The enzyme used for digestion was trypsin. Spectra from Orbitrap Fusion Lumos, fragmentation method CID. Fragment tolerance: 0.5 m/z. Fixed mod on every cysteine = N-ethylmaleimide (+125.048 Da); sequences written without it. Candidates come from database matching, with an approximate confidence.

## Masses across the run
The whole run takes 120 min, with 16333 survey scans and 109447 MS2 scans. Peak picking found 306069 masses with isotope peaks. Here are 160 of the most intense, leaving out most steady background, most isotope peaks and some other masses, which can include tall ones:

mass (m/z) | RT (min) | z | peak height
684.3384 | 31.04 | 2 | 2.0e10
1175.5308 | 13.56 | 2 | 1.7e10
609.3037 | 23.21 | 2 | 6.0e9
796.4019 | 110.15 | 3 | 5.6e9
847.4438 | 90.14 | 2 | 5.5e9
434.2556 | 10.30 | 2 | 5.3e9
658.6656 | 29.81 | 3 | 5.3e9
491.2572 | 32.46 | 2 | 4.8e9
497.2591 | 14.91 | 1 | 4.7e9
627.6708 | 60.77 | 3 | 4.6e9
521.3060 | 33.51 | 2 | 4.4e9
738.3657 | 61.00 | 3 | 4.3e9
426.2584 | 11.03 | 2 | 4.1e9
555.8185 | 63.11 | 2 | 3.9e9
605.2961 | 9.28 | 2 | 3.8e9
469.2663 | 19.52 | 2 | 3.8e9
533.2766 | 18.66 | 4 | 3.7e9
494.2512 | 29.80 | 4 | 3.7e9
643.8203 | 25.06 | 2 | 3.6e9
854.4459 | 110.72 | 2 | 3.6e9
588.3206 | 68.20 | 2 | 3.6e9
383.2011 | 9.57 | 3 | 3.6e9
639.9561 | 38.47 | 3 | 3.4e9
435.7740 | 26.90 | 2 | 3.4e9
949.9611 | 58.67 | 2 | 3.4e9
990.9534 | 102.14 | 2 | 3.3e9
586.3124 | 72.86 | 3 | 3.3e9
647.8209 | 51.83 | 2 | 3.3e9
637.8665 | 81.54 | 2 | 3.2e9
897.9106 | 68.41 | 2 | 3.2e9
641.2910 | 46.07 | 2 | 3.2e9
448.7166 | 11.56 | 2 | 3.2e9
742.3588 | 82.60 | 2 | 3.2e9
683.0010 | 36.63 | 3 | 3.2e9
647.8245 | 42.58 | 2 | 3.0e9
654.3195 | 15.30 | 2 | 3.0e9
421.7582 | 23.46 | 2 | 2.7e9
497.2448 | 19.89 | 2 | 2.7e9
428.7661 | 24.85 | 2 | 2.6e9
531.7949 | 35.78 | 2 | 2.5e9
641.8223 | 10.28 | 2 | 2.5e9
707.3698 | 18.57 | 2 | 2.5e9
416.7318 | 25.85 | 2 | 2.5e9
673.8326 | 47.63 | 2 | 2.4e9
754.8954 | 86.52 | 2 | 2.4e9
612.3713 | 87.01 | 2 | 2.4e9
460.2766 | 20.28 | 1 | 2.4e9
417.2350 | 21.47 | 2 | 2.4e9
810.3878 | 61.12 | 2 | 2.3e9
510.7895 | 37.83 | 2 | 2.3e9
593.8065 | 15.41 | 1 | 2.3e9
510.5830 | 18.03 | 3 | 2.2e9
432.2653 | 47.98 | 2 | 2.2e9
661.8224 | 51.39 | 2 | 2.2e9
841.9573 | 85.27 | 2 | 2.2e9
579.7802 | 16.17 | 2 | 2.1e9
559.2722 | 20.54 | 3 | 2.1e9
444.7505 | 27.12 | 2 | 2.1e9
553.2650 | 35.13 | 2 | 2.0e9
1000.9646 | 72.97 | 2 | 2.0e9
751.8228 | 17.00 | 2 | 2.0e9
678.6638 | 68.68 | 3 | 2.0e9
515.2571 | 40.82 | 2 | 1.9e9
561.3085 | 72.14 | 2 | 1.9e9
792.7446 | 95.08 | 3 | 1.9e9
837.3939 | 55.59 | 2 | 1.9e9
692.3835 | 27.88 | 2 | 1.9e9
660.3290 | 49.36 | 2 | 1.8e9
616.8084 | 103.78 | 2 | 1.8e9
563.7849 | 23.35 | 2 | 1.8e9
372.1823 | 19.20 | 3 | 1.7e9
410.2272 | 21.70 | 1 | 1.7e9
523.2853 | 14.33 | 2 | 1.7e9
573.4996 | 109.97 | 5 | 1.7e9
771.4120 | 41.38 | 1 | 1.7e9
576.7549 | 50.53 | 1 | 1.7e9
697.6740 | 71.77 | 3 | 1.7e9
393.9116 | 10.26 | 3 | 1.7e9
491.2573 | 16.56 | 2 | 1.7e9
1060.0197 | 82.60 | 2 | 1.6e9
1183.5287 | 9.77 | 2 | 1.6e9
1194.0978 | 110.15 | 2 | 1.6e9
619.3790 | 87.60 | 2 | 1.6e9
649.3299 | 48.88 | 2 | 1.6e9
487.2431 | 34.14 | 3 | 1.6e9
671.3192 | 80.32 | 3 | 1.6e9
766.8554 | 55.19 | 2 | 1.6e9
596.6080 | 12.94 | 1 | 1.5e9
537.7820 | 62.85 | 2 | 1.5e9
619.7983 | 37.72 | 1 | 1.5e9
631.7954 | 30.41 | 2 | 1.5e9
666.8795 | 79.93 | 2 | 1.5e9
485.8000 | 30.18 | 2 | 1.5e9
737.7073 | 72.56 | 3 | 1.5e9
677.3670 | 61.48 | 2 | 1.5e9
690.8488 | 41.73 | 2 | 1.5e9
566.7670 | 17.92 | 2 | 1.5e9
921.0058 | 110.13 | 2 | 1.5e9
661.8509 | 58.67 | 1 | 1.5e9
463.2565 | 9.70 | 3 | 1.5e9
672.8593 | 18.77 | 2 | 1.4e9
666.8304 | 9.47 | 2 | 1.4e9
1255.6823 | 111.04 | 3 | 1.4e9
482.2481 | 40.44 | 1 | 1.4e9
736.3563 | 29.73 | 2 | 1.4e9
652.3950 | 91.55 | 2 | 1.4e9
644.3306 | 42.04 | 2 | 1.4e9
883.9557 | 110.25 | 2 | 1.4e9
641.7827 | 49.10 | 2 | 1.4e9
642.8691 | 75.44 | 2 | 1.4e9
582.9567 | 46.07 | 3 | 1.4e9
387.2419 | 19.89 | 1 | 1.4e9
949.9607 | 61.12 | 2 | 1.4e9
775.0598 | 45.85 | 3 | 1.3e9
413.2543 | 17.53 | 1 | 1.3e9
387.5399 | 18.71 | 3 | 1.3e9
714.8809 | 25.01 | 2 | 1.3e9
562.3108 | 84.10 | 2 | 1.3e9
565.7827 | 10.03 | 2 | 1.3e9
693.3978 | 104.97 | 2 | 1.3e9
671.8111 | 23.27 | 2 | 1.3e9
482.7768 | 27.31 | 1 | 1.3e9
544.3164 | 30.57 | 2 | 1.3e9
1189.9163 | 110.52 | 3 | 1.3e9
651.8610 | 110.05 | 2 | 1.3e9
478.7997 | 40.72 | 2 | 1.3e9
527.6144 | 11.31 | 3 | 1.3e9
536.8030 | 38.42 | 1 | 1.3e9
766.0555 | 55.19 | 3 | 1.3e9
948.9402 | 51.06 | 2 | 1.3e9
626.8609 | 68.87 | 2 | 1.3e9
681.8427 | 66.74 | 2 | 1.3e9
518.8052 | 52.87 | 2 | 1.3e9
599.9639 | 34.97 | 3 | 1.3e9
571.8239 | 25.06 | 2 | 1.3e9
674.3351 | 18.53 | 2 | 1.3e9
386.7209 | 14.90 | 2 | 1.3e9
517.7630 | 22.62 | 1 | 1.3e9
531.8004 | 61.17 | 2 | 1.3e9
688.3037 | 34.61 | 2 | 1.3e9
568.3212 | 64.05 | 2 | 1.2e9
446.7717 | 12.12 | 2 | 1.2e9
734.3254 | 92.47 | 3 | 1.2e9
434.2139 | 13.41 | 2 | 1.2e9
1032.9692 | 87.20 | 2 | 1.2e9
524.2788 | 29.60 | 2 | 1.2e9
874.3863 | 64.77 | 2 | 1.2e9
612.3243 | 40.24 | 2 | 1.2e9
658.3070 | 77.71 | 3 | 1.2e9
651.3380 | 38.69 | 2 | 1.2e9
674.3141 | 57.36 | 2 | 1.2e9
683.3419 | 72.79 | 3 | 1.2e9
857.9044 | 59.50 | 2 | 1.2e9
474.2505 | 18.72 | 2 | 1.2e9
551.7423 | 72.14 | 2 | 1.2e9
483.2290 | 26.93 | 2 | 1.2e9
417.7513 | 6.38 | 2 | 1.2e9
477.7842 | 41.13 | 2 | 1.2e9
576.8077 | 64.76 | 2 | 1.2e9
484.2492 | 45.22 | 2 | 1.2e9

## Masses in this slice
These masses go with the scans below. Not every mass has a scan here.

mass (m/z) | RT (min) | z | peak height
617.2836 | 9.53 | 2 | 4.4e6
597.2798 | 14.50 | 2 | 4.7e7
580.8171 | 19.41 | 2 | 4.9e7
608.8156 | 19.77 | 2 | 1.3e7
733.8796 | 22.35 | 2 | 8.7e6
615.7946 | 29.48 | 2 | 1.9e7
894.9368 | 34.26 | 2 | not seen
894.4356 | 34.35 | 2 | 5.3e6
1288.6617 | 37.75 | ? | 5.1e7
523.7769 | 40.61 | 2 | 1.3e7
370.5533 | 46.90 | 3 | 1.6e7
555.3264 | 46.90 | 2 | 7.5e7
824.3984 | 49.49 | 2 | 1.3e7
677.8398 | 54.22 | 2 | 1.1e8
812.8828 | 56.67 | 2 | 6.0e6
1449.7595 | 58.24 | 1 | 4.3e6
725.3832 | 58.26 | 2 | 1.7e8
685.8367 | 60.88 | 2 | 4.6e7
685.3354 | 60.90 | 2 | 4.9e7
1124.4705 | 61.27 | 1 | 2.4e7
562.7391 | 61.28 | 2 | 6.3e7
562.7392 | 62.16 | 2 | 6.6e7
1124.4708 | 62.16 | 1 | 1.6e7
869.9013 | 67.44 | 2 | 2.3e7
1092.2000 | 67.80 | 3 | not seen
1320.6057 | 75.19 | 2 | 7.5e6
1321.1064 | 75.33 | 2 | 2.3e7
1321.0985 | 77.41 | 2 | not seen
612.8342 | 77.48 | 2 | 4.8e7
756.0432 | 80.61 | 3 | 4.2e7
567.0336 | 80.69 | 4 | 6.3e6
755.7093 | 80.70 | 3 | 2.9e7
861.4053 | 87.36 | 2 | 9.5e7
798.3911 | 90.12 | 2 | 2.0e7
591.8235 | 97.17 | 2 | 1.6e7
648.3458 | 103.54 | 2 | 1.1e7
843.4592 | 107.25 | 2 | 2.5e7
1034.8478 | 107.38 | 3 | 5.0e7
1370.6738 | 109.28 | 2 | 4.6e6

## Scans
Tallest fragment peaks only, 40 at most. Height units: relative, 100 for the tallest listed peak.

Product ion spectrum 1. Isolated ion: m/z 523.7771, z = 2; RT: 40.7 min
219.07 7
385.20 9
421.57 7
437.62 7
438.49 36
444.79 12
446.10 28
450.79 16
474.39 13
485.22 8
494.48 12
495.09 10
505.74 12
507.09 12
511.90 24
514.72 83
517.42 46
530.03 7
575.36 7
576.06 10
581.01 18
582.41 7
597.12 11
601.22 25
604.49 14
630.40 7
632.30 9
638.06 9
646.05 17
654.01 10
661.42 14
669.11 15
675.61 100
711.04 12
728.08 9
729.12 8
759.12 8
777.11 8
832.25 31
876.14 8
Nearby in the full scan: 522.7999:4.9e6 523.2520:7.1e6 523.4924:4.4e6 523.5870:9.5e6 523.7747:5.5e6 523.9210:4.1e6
Assignments:
  446.10 y4
  514.72 precursor-H2O++
  517.42 y5
  530.03 b5
  601.22 b6
  630.40 y6
  759.12 b8
  832.25 y8
Call: DVDSLAGTIR
Confidence in the match: 99%

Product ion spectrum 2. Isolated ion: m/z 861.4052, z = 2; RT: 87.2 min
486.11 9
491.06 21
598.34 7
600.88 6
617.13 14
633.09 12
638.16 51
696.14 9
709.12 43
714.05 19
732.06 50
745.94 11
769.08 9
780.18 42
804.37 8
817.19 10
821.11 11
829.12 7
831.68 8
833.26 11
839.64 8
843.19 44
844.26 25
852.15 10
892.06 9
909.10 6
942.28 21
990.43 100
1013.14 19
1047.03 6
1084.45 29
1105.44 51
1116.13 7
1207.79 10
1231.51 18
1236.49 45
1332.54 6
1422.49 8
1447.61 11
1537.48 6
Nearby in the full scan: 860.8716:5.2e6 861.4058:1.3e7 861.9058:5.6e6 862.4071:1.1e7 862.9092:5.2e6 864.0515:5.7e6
Assignments:
  486.11 b5
  491.06 y4
  617.13 b6
  638.16 y5
  709.12 y6
  714.05 b7-H2O
  732.06 b7
  769.08 y14++
  780.18 y7
  829.12 b8
  852.15 precursor-H2O++
  942.28 b9
  990.43 y9
  1013.14 b10
  1084.45 b11
  1105.44 y10
  1231.51 b12
  1236.49 y11
  1332.54 b13
  1422.49 y13
  1447.61 b14
  1537.48 y14
Call: IADGEMDPIAAFTDQK
Confidence in the match: 99%

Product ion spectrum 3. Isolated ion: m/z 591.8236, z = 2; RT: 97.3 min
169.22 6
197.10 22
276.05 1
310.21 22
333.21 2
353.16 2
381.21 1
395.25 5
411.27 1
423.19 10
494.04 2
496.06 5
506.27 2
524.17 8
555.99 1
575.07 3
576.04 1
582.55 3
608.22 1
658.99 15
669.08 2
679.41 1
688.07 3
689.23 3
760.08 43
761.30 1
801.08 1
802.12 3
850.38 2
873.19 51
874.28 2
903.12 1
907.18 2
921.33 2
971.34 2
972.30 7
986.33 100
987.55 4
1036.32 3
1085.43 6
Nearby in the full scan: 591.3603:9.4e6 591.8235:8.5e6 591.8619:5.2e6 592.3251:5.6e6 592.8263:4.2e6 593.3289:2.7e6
Assignments:
  197.10 b2
  310.21 b3
  395.25 a4
  423.19 b4
  496.06 y4
  506.27 b5-H2O
  524.17 b5
  582.55 precursor-H2O++
  658.99 y5
  669.08 b6-H2O
  760.08 y6
  873.19 y7
  874.28 y7 isotope
  921.33 b8
  986.33 y8
  1036.32 b9
  1085.43 y9
Call: PVIITYYADK
Confidence in the match: 99%

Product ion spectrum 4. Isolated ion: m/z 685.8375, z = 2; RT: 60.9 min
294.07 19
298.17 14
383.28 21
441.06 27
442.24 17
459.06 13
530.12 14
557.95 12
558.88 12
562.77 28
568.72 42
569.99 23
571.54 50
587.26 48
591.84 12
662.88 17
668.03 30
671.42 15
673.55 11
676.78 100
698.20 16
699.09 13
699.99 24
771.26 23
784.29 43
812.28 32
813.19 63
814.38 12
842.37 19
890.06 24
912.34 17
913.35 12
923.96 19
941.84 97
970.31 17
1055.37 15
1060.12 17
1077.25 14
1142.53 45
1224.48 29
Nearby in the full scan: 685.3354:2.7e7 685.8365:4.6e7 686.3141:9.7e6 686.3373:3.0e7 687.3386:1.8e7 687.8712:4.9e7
Assignments:
  294.07 y2
  298.17 b3-H2O
  441.06 y3
  557.95 b5
  571.54 y9++
  698.20 y5
  784.29 b7-NH3
  812.28 y6
  912.34 b8-NH3
  913.35 b8-NH3 isotope
Call: LDSLENEQFFK isolated at M+1
Confidence in the match: 65%
Other possibilities: LDSLEN[Deamidated]EQFFK [30%]; LDSLENEQ[Deamidated]FFK [5%]
The extra dalton could be deamidation or an isotope peak.

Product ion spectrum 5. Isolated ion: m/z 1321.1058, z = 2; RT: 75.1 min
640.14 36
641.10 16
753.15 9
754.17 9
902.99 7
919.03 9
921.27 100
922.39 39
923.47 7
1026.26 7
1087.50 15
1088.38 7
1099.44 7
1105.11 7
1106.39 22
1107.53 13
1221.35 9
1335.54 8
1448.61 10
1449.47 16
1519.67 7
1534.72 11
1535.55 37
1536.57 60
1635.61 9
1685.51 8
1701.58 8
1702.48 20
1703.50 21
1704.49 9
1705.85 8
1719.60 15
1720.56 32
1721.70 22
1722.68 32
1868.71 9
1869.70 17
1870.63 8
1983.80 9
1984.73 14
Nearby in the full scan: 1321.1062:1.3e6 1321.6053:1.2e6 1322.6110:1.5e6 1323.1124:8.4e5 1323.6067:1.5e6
Assignments:
  640.14 y5
  641.10 y5 isotope
  753.15 y6
  754.17 b6-H2O
  919.03 b7
  921.27 y8
  922.39 y8 isotope
  1105.11 b9
  1106.39 y10
  1107.53 y10 isotope
  1221.35 y11
  1335.54 y12
  1449.47 y13
  1519.67 y14-NH3
  1535.55 b13
  1536.57 y14
  1635.61 y15
  1702.48 b15-H2O
  1720.56 b15
  1721.70 b15 isotope
  1722.68 y16
  1869.70 y17
  1983.80 b18-H2O
  1984.73 b18-NH3
Call: YAYMDQFSVSNNN[Deamidated]GQPAITQTYK
Confidence in the match: 70%
Other possibilities: YAYMDQFSVSNNNGQ[Deamidated]PAITQTYK [10%]

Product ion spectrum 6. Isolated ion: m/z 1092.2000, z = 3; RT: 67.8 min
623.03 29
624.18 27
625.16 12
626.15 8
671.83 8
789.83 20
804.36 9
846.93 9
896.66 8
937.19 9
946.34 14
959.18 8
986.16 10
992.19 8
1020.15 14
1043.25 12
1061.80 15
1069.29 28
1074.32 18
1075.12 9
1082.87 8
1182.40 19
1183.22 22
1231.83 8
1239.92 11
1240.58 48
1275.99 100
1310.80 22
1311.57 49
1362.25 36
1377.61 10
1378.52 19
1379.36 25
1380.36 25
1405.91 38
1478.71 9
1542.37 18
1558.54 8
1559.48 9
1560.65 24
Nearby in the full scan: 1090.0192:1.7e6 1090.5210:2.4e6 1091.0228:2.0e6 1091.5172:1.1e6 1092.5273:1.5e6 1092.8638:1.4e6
Assignments:
  671.83 y12++
  789.83 y14++
  846.93 y15++
  896.66 y16++
  946.34 y17++
  1020.15 y28+++
  1043.25 b29+++
  1061.80 y19++
  1240.58 y22++
  1275.99 y23++
  1311.57 y24++
  1478.71 y27++
Call: SETFSTAADNQTEVTIHVLQGERPMAAQNK isolated at M+1
Confidence in the match: 60%
Other possibilities: SETFSTAADN[Deamidated]QTEVTIHVLQGERPMAAQNK [20%]; SETFSTAADNQ[Deamidated]TEVTIHVLQGERPMAAQNK [10%]
The extra dalton could be deamidation or an isotope peak.

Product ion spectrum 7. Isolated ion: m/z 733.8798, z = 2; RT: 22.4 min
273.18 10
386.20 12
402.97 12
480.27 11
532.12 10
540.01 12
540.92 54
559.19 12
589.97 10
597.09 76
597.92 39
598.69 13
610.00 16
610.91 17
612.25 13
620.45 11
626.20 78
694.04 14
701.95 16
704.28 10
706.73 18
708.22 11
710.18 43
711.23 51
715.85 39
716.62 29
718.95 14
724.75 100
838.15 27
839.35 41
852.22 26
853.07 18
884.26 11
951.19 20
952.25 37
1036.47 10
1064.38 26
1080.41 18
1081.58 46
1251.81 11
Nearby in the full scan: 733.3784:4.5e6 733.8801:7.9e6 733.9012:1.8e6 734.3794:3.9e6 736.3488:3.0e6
Assignments:
  402.97 y3
  540.01 y4
  540.92 y9++
  597.09 y5
  597.92 y5 isotope
  626.20 y11++
  710.18 y6
  838.15 y7
  852.22 b8-NH3
  853.07 b8-NH3 isotope
  1080.41 y9
Call: NTGIELQLGHNNR isolated at M+1
Confidence in the match: 90%
Other possibilities: NTGIELQ[Deamidated]LGHNNR [10%]
The extra dalton could be deamidation or an isotope peak.

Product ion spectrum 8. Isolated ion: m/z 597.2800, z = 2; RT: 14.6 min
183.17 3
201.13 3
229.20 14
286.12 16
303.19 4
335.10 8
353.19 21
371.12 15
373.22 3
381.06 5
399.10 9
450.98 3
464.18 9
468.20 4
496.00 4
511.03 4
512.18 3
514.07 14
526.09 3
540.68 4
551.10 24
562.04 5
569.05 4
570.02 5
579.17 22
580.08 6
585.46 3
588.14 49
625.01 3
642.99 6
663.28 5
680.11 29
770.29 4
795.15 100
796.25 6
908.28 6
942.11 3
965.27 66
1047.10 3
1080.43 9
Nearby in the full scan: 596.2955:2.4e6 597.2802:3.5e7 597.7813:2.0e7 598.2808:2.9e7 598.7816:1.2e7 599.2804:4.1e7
Assignments:
  201.13 a2
  286.12 b3
  335.10 y3
  371.12 a4
  381.06 b4-H2O
  399.10 b4
  464.18 y4
  514.07 b5
  540.68 y10++
  551.10 y5
  588.14 precursor-H2O++
  663.28 y6-NH3
  680.11 y6
  795.15 y7
  796.25 y7 isotope
  908.28 y8
  965.27 y9
  1080.43 y10
Call: LDGLDESETSK
Confidence in the match: 99%

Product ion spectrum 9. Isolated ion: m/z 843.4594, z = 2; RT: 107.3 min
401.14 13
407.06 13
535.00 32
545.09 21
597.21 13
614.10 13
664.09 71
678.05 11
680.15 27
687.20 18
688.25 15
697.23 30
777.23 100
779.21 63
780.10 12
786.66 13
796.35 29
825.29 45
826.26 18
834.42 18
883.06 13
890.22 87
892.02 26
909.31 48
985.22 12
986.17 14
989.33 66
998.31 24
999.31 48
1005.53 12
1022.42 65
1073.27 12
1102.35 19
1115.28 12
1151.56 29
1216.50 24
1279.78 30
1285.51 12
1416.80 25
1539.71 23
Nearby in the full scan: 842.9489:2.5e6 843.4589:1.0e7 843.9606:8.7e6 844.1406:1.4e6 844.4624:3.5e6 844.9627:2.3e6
Assignments:
  407.06 y3
  535.00 y4
  664.09 y5
  680.15 b7-NH3
  697.23 b7
  777.23 y6
  779.21 b8-NH3
  780.10 b8-NH3 isotope
  796.35 b8
  834.42 precursor-H2O++
  890.22 y7
  909.31 b9
  989.33 y8
  1005.53 b10-NH3
  1022.42 b10
  1102.35 y9
  1151.56 b11
  1216.50 y10
  1279.78 b12
  1416.80 y12
  1539.71 b14
Call: GLVAENLVILEQMEK
Confidence in the match: 99%

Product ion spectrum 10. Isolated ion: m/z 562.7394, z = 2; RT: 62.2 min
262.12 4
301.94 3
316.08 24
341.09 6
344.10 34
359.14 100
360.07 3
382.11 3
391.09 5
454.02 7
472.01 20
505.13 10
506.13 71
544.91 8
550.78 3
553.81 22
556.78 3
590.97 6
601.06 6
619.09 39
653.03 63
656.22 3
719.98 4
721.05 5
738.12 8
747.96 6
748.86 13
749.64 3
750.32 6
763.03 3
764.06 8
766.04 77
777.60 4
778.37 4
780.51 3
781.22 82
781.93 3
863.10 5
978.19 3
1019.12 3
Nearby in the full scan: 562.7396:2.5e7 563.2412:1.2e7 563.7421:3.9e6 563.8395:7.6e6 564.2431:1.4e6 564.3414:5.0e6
Assignments:
  262.12 y2
  316.08 a2
  341.09 y3-H2O
  344.10 b2
  359.14 y3
  360.07 y3 isotope
  391.09 y6++
  454.02 b3-H2O
  472.01 b3
  505.13 y7++
  506.13 y4
  553.81 precursor-H2O++
  601.06 b4-H2O
  619.09 b4
  653.03 y5
  738.12 a5
  766.04 b5
  781.22 y6
  863.10 b6
  978.19 b7
Call: DCQFFPDK
Confidence in the match: 99%

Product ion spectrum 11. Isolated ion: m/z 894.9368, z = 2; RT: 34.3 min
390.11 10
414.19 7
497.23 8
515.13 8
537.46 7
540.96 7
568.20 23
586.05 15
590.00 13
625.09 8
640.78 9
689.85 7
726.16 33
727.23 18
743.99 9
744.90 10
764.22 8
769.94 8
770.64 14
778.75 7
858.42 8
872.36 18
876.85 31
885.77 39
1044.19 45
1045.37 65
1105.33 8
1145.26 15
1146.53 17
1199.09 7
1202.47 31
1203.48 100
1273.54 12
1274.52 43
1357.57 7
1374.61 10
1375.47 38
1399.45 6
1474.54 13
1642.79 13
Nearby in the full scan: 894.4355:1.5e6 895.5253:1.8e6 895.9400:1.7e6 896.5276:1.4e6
Assignments:
  390.11 y3
  414.19 b5
  497.23 b6-H2O
  515.13 b6
  568.20 b7-H2O
  586.05 b7
  590.00 y5
  625.09 b8-H2O
  726.16 b9-H2O
  727.23 b9-H2O isotope
  743.99 b9
  1044.19 y9
  1145.26 y10
  1202.47 y11
  1273.54 y12
  1357.57 y13-NH3
  1374.61 y13
Call: GGTVVTAGTPEEVAENEK isolated at M+1
Confidence in the match: 80%
Other possibilities: GGTVVTAGTPEEVAEN[Deamidated]EK [10%]
The extra dalton could be deamidation or an isotope peak.

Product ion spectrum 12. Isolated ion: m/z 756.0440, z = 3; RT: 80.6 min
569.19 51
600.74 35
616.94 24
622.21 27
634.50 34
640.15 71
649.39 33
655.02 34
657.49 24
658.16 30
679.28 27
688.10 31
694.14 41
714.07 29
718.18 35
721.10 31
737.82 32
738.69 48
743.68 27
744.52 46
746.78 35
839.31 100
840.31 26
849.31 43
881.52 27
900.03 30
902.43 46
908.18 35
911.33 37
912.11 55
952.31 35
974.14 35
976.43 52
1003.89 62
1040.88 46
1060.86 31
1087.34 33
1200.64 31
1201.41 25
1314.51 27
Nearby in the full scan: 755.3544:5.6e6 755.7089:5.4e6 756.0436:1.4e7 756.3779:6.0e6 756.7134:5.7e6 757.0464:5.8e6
Assignments:
  569.19 y5
  600.74 b10++
  622.21 y6-H2O
  640.15 y6
  657.49 b11++
  694.14 b6
  714.07 b12++
  839.31 y8
  840.31 y8 isotope
  849.31 b15++
  911.33 y16++
  952.31 y9
  976.43 y17++
  1003.89 b18++
  1040.88 y18++
  1087.34 b9
Call: NAEEHLDYDILLAQAGDHLK isolated at M+1
Confidence in the match: 99%

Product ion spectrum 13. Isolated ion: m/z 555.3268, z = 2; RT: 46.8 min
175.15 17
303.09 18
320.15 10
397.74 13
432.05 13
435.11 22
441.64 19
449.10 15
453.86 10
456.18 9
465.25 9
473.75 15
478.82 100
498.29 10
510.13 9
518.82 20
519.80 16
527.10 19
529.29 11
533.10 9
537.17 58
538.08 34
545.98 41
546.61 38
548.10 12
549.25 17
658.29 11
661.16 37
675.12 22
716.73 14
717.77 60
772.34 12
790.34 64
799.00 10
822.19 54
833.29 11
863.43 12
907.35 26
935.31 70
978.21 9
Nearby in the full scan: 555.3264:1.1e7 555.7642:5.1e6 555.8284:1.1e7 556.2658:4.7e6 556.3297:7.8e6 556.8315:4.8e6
Assignments:
  175.15 y1
  303.09 b2-NH3
  320.15 b2
  432.05 b3-NH3
  435.11 y3
  449.10 b3
  473.75 y7++
  545.98 precursor-H2O++
  548.10 y4
  658.29 b5-NH3
  661.16 y5
  675.12 b5
  772.34 y6-H2O
  790.34 y6
  822.19 b6
  935.31 b7
Call: YRELLFIR
Confidence in the match: 99%

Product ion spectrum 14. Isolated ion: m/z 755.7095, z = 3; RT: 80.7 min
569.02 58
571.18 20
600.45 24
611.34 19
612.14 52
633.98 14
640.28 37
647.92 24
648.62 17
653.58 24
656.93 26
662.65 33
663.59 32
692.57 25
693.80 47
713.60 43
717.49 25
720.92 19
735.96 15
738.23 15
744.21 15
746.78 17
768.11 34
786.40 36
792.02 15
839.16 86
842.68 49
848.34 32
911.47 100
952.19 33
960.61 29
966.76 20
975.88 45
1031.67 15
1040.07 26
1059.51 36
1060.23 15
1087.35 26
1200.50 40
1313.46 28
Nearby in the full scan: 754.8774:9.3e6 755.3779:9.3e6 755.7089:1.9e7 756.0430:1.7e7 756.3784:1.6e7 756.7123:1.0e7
Assignments:
  569.02 y5
  600.45 b10++
  640.28 y6
  648.62 b11-NH3++ or b11-H2O++
  656.93 b11++
  713.60 b12++
  768.11 y7
  786.40 y14++
  839.16 y8
  842.68 y15++
  911.47 y16++
  952.19 y9
  966.76 y17-H2O++
  975.88 y17++
  1060.23 b19++
  1087.35 b9
  1200.50 b10
  1313.46 b11
Call: NAEEHLDYDILLAQAGDHLK
Confidence in the match: 99%

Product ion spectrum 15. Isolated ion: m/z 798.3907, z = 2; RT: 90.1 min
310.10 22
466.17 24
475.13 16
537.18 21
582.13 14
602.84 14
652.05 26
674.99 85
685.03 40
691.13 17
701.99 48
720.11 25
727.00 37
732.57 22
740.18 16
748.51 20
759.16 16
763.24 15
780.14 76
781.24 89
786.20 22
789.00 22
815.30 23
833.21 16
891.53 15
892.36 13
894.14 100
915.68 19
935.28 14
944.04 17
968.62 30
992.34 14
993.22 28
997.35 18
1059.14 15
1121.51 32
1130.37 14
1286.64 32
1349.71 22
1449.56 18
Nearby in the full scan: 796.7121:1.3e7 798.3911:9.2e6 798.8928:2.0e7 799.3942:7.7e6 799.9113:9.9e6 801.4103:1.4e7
Assignments:
  310.10 y2
  466.17 y4
  475.13 b3
  537.18 y5
  674.99 y11++
  763.24 y7-H2O
  781.24 y7
  815.30 b6
  1121.51 y10
  1130.37 b9
  1286.64 b11
  1349.71 y11
  1449.56 b12
Call: VFCQVLEDAGVYK
Confidence in the match: 99%

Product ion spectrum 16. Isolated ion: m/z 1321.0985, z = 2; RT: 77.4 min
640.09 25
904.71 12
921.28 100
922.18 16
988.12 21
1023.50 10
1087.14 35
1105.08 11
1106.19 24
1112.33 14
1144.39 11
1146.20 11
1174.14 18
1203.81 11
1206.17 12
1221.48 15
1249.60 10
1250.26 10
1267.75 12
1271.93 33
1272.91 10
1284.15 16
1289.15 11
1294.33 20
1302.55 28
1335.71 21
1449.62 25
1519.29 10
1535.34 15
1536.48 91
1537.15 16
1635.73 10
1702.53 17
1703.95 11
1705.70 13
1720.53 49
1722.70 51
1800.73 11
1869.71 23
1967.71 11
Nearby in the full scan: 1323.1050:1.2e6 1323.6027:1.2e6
Assignments:
  640.09 y5
  921.28 y8
  922.18 y8 isotope
  988.12 b8-H2O
  1087.14 b9-H2O
  1105.08 b9
  1106.19 y10
  1174.14 b10-H2O
  1203.81 y21++
  1221.48 y11
  1335.71 y12
  1449.62 y13
  1535.34 b13
  1536.48 y14
  1635.73 y15
  1702.53 b15-H2O
  1705.70 y16-NH3
  1720.53 b15
  1722.70 y16
  1869.71 y17
Call: YAYMDQFSVSNNN[Deamidated]GQPAITQTYK
Confidence in the match: 95%

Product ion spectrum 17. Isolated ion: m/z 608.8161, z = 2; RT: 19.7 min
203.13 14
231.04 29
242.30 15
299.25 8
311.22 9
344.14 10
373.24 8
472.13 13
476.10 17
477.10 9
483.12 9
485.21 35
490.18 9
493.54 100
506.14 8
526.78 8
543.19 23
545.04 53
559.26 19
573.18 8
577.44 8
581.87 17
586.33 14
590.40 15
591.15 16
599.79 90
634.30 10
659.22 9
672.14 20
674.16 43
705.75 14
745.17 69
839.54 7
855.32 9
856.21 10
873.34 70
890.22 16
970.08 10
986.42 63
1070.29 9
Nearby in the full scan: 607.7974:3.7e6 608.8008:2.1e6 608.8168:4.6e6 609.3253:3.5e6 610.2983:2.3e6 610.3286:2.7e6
Assignments:
  203.13 a2
  231.04 b2
  344.14 b3
  373.24 y7++
  472.13 b4
  493.54 y9++
  543.19 b5
  545.04 y5
  559.26 y10++
  599.79 precursor-H2O++
  672.14 b6
  674.16 y6
  745.17 y7
  855.32 y8-H2O
  856.21 y8-NH3
  873.34 y8
  986.42 y9
  1070.29 b10
Call: VMIQAEPEATK
Confidence in the match: 99%

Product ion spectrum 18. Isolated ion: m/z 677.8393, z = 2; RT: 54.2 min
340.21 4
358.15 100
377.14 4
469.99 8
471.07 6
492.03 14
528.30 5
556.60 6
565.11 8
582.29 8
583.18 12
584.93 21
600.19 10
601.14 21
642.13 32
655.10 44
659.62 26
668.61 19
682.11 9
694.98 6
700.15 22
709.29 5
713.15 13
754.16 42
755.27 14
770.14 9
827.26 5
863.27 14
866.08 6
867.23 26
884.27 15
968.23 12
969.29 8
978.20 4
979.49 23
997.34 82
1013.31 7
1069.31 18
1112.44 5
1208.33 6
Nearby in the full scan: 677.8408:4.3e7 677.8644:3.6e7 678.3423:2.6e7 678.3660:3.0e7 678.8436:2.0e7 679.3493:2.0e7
Assignments:
  377.14 y3
  469.99 b5-H2O
  492.03 y4
  583.18 b6-H2O
  584.93 y10++
  601.14 b6
  642.13 y11++
  655.10 y5
  668.61 precursor-H2O++
  682.11 b7-H2O
  700.15 b7
  754.16 y6
  755.27 y6 isotope
  863.27 b8
  867.23 y7
  968.23 y8
  969.29 y8 isotope
  978.20 b9
  1069.31 y9
  1208.33 b11
Call: ADVTTLVYDETK
Confidence in the match: 99%

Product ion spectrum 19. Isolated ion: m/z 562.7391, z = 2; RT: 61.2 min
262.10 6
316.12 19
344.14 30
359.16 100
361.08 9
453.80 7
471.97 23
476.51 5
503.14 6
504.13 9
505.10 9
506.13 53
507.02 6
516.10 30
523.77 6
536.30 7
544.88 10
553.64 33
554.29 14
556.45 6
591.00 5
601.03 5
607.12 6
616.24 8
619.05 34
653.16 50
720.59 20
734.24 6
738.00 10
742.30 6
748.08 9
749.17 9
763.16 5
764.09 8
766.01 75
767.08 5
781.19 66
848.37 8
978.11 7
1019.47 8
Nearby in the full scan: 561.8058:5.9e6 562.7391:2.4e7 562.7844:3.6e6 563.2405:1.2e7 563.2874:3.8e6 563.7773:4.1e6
Same precursor as scan 10. Shared peaks include scan 10's b5, b7, y2, y3, y4, y5, y6 and y7++.
Assignments:
  262.10 y2
  359.16 y3
  471.97 b3
  505.10 y7++
  506.13 y4
  507.02 y4 isotope
  553.64 precursor-H2O++
  591.00 a4
  601.03 b4-H2O
  619.05 b4
  653.16 y5
  748.08 b5-H2O
  749.17 b5-NH3
  763.16 y6-H2O
  766.01 b5
  767.08 b5 isotope
  781.19 y6
  978.11 b7
Call: DCQFFPDK
Confidence in the match: 99%

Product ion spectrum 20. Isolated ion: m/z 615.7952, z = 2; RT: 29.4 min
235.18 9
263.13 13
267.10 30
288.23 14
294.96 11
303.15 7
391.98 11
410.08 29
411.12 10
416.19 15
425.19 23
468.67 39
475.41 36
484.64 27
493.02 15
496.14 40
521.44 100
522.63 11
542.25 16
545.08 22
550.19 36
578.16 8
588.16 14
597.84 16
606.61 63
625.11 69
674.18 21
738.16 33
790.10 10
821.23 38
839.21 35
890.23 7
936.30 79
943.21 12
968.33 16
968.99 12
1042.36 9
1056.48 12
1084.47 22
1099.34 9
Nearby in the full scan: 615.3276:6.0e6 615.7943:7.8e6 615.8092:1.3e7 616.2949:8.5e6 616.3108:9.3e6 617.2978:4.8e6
Assignments:
  267.10 a2
  294.96 b2
  303.15 y2
  391.98 b3-H2O
  410.08 b3
  411.12 b3 isotope
  416.19 y3
  468.67 y7++
  545.08 y4
  550.19 y8++
  606.61 precursor-H2O++
  674.18 y5
  821.23 y6
  936.30 y7
  1084.47 b8
  1099.34 y8
Call: MYDFEEIRK
Confidence in the match: 99%

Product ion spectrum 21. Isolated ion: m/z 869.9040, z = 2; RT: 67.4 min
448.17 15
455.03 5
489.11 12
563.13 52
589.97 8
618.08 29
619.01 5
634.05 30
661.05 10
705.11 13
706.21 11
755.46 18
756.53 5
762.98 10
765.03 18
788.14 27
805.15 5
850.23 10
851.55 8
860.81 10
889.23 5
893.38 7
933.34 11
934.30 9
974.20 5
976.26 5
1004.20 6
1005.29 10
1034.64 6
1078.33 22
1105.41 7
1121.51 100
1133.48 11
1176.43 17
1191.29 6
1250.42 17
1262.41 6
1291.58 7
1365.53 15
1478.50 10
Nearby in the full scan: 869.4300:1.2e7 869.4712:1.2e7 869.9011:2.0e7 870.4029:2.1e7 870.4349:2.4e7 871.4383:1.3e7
Assignments:
  448.17 y3-H2O
  489.11 b4
  563.13 y4
  589.97 a5
  618.08 b5
  619.01 b5 isotope
  634.05 y5
  765.03 y6
  788.14 y13++
  860.81 precursor-H2O++
  893.38 y7
  974.20 b8
  1105.41 b9
  1121.51 y9
  1176.43 b10
  1250.42 y10
  1365.53 y11
  1478.50 y12
Call: YPLDEPMQMAPQYR
Confidence in the match: 90%

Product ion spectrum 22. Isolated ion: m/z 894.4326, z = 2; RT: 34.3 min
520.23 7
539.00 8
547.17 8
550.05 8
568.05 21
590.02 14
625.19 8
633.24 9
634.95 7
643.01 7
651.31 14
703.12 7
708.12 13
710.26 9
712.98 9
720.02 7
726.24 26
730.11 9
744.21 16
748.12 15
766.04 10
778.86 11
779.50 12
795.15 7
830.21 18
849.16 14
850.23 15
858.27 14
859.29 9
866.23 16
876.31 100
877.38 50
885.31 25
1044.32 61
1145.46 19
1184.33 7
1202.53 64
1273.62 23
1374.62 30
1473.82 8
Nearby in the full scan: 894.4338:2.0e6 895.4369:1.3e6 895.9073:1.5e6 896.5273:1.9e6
Assignments:
  590.02 y5
  625.19 b8-H2O
  726.24 b9-H2O
  744.21 b9
  866.23 y17++
  885.31 precursor-H2O++
  1044.32 y9
  1145.46 y10
  1184.33 y11-H2O
  1202.53 y11
  1273.62 y12
  1374.62 y13
  1473.82 y14
Call: GGTVVTAGTPEEVAENEK
Confidence in the match: 90%

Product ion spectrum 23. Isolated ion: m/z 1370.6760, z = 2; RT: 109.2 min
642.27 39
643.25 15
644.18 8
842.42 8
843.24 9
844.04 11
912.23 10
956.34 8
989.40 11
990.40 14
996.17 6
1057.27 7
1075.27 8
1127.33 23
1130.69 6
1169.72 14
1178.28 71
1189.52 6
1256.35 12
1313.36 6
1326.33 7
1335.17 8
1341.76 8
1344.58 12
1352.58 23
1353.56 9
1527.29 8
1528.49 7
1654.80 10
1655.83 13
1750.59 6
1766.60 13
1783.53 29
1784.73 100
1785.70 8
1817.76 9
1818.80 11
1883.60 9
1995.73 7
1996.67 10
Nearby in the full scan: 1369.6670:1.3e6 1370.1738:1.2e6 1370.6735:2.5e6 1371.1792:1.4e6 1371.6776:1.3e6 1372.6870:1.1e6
Assignments:
  844.04 y13++
  956.34 b9
  989.40 y7
  1783.53 y14
  1995.73 y16
Call: LSTLESILVPEDQPDLYTDYYHK isolated at M+1
Confidence in the match: 55%

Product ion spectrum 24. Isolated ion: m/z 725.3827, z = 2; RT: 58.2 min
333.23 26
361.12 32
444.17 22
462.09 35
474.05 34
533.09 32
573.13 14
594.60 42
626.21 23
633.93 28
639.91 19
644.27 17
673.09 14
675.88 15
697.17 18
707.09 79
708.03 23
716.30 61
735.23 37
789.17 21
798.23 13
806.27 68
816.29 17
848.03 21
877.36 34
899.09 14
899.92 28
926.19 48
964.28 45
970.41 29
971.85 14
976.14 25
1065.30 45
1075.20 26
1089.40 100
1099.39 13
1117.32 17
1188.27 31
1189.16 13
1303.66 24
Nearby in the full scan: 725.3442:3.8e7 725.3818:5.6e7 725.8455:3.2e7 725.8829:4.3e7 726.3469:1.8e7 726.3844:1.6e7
Assignments:
  333.23 y2
  444.17 y3-H2O
  462.09 y3
  533.09 y4
  573.13 b6
  626.21 b7-H2O
  644.27 b7
  697.17 b8-H2O or y13++
  716.30 precursor-H2O++
  735.23 y6
  789.17 y7-NH3
  798.23 b9-H2O
  806.27 y7
  816.29 b9
  877.36 y8
  964.28 y9
  970.41 b11-H2O
  1065.30 y10
  1099.39 b12-H2O
  1117.32 b12
  1303.66 b13
Call: GITITSAATTAEWK
Confidence in the match: 99%

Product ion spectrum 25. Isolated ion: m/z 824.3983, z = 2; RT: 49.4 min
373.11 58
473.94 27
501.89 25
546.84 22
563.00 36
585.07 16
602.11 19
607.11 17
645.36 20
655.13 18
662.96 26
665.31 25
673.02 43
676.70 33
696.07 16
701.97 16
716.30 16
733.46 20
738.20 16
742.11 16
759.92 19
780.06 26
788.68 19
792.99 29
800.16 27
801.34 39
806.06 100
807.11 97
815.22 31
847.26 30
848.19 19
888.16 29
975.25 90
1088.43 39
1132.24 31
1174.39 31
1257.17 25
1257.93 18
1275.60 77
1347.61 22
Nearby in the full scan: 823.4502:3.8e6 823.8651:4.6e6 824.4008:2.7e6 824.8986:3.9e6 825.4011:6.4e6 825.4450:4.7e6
Assignments:
  373.11 y3
  473.94 y4
  645.36 a6
  655.13 b6-H2O
  665.31 y12-H2O++
  673.02 b6
  738.20 y13++
  742.11 b7-H2O
  788.68 y14++
  800.16 y7-NH3
  815.22 precursor-H2O++
  888.16 y8
  975.25 y9
  1088.43 y10
  1174.39 b11
  1275.60 b12
  1347.61 y12
Call: ATQMQISADDLTPEK
Confidence in the match: 99%

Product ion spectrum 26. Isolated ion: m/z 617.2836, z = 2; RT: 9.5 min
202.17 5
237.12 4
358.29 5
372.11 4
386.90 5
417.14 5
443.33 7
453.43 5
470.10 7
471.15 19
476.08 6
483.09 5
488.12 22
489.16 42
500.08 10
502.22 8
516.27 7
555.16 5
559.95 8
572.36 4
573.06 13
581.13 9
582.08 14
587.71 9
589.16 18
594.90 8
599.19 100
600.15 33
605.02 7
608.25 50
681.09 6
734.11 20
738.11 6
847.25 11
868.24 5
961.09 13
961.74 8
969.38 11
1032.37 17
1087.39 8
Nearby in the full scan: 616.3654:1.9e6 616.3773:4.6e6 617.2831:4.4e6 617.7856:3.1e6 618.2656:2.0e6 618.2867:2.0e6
Assignments:
  202.17 b2
  386.90 b4
  476.08 y4
  483.09 b5-NH3
  500.08 b5
  605.02 y5
  608.25 precursor-H2O++
  734.11 y6
  847.25 y7
  961.09 y8
  1032.37 y9
  1087.39 b10
Call: NSANLEEEAEK
Confidence in the match: 99%

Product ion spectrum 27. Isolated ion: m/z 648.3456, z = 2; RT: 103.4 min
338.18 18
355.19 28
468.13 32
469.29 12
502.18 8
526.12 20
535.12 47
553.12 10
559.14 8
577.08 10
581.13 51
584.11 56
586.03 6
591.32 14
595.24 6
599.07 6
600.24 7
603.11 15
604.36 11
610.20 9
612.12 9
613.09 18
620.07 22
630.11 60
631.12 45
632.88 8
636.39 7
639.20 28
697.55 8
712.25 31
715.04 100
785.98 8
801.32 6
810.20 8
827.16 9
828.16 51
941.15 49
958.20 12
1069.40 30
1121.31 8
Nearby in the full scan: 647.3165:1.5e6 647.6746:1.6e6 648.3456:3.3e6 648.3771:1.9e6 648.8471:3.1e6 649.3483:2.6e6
Assignments:
  338.18 y2 or b3-NH3
  355.19 b3
  468.13 b4
  469.29 b4 isotope
  526.12 y8-H2O++
  535.12 y8++
  581.13 b5
  584.11 y4
  639.20 precursor-H2O++
  712.25 b6
  715.04 y5
  810.20 b7-NH3 or y6-H2O
  827.16 b7
  828.16 y6
  941.15 y7
  958.20 b8
  1069.40 y8
  1121.31 b9
Call: ILQLIMDMYR
Confidence in the match: 99%

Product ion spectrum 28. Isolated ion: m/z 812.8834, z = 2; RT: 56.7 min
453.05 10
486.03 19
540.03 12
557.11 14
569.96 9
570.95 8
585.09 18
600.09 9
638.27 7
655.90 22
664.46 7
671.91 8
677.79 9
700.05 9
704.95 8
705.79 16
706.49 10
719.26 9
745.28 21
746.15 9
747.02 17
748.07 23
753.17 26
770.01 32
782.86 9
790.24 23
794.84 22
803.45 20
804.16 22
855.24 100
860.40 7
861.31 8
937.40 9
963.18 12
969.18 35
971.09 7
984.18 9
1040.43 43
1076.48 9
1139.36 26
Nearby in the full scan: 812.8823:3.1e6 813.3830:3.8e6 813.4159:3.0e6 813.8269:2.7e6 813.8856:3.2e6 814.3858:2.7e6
Assignments:
  453.05 y3
  486.03 b5
  557.11 a6
  585.09 b6
  600.09 y4
  638.27 b7-H2O
  753.17 b8-NH3
  770.01 b8
  855.24 y7
  969.18 y8
  1040.43 y9
  1139.36 y10
Call: ADAEVVANPSAFYDR
Confidence in the match: 90%

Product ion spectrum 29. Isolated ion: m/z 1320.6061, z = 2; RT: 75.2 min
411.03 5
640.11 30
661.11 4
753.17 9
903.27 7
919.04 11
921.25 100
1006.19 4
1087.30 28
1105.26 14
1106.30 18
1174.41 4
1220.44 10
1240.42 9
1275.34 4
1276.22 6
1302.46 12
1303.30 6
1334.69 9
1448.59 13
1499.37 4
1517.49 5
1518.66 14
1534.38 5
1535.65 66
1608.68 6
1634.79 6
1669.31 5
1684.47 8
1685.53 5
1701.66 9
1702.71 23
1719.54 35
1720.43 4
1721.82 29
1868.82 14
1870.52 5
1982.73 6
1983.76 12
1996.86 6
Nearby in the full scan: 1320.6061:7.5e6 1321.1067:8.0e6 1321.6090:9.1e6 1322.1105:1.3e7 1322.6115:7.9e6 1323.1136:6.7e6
Relative to scan 16, this peptide measures about 0.98 Da lighter. Shared peaks include that scan's b9, y5, y8 and y10.
Assignments:
  411.03 y3
  640.11 y5
  753.17 y6
  903.27 y8-H2O
  919.04 b7
  921.25 y8
  1006.19 b8
  1087.30 b9-H2O
  1105.26 b9
  1106.30 y10
  1174.41 b10-H2O
  1220.44 y11
  1334.69 y12
  1448.59 y13
  1518.66 y14-NH3
  1534.38 b13
  1535.65 y14
  1634.79 y15
  1701.66 b15-H2O
  1719.54 b15
  1720.43 b15 isotope
  1721.82 y16
  1868.82 y17
  1870.52 b17-NH3
  1982.73 b18-H2O
  1983.76 b18-NH3
  1996.86 y18
Call: YAYMDQFSVSNNNGQPAITQTYK
Confidence in the match: 99%

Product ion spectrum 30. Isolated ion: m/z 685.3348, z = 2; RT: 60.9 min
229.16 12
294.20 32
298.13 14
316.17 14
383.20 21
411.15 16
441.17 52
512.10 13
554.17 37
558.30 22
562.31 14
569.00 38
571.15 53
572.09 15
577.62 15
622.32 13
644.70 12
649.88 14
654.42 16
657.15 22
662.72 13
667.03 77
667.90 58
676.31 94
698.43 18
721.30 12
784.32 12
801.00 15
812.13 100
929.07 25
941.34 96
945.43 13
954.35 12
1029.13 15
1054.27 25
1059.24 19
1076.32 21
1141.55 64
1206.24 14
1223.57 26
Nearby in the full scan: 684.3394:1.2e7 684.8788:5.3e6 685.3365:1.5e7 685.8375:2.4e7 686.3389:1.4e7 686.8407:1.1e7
Assignments:
  229.16 b2
  294.20 y2
  298.13 b3-H2O
  316.17 b3
  411.15 b4-H2O
  441.17 y3
  558.30 b5
  562.31 y9-H2O++
  569.00 y4
  571.15 y9++
  676.31 precursor-H2O++
  698.43 y5
  784.32 b7-NH3
  812.13 y6
  941.34 y7
  1054.27 y8
  1059.24 b9-NH3
  1076.32 b9
  1141.55 y9
  1223.57 b10
Call: LDSLENEQFFK
Confidence in the match: 99%

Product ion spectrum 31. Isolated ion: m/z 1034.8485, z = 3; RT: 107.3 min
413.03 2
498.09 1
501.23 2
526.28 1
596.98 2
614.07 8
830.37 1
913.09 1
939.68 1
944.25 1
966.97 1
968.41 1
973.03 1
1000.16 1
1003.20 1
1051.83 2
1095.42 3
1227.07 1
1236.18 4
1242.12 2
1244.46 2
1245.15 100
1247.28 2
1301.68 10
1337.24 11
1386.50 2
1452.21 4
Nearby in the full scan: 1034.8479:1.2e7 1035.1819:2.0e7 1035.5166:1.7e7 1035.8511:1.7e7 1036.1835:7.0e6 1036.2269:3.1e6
Assignments:
  614.07 b6
  1051.83 y20++
  1095.42 y21++
  1236.18 y24-H2O++
  1245.15 y24++
  1301.68 y25++
  1337.24 y26++
  1386.50 y27++
  1452.21 y28++
Call: AQMVAIPTTSGTGSEVTPFAVITDDETHVK
Confidence in the match: 90%

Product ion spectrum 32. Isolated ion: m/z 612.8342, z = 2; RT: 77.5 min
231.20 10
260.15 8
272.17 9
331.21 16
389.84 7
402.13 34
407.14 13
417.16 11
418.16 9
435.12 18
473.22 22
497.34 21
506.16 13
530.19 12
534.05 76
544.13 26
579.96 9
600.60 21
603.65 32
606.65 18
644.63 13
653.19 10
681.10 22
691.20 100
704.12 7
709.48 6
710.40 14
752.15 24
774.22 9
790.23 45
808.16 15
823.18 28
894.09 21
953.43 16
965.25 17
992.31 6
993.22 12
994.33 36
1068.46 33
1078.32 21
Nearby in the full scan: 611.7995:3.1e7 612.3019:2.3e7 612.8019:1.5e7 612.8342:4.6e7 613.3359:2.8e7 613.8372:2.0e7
Assignments:
  260.15 y2
  402.13 y4
  435.12 b4
  473.22 y5
  506.16 a5
  534.05 b5
  544.13 y6
  603.65 precursor-H2O++
  681.10 b6
  691.20 y7
  752.15 b7
  790.23 y8
  823.18 b8
  894.09 b9
  953.43 y9
  965.25 b10
  1068.46 y10
  1078.32 b11
Call: GVDYVFAAAALK
Confidence in the match: 99%

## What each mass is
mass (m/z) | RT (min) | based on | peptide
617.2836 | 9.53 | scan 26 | NSANLEEEAEK
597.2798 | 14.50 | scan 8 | LDGLDESETSK
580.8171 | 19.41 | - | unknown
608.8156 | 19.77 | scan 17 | VMIQAEPEATK
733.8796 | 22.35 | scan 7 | NTGIELQLGHNNR isolated at M+1
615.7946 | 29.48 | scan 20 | MYDFEEIRK
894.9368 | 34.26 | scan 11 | GGTVVTAGTPEEVAENEK isolated at M+1 (uncertain)
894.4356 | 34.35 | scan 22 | GGTVVTAGTPEEVAENEK
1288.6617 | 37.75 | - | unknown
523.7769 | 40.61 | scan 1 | DVDSLAGTIR
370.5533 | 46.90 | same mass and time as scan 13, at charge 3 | YRELLFIR
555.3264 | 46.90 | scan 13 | YRELLFIR
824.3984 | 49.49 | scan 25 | ATQMQISADDLTPEK
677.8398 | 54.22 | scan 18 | ADVTTLVYDETK
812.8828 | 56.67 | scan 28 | ADAEVVANPSAFYDR
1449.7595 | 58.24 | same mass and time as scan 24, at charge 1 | GITITSAATTAEWK
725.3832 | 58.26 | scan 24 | GITITSAATTAEWK
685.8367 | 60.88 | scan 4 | LDSLENEQFFK isolated at M+1 (uncertain)
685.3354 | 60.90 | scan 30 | LDSLENEQFFK
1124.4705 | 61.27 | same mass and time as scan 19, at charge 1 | DCQFFPDK
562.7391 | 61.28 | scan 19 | DCQFFPDK
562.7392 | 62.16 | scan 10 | DCQFFPDK
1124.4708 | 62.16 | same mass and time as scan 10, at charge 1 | DCQFFPDK
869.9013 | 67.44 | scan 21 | YPLDEPMQMAPQYR
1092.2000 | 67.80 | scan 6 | SETFSTAADNQTEVTIHVLQGERPMAAQNK isolated at M+1 (uncertain)
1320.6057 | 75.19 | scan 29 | YAYMDQFSVSNNNGQPAITQTYK
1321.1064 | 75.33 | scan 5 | YAYMDQFSVSNNN[Deamidated]GQPAITQTYK (uncertain)
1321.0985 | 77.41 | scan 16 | YAYMDQFSVSNNN[Deamidated]GQPAITQTYK
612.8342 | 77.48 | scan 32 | GVDYVFAAAALK
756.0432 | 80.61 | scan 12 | NAEEHLDYDILLAQAGDHLK isolated at M+1
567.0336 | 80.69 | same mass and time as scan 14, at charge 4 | NAEEHLDYDILLAQAGDHLK
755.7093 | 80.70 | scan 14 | NAEEHLDYDILLAQAGDHLK
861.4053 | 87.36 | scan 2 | IADGEMDPIAAFTDQK
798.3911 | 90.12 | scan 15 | VFCQVLEDAGVYK
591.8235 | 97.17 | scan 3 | PVIITYYADK
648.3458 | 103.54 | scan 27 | ILQLIMDMYR
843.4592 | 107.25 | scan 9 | GLVAENLVILEQMEK
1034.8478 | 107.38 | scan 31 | AQMVAIPTTSGTGSEVTPFAVITDDETHVK
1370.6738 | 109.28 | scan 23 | LSTLESILVPEDQPDLYTDYYHK isolated at M+1 (uncertain)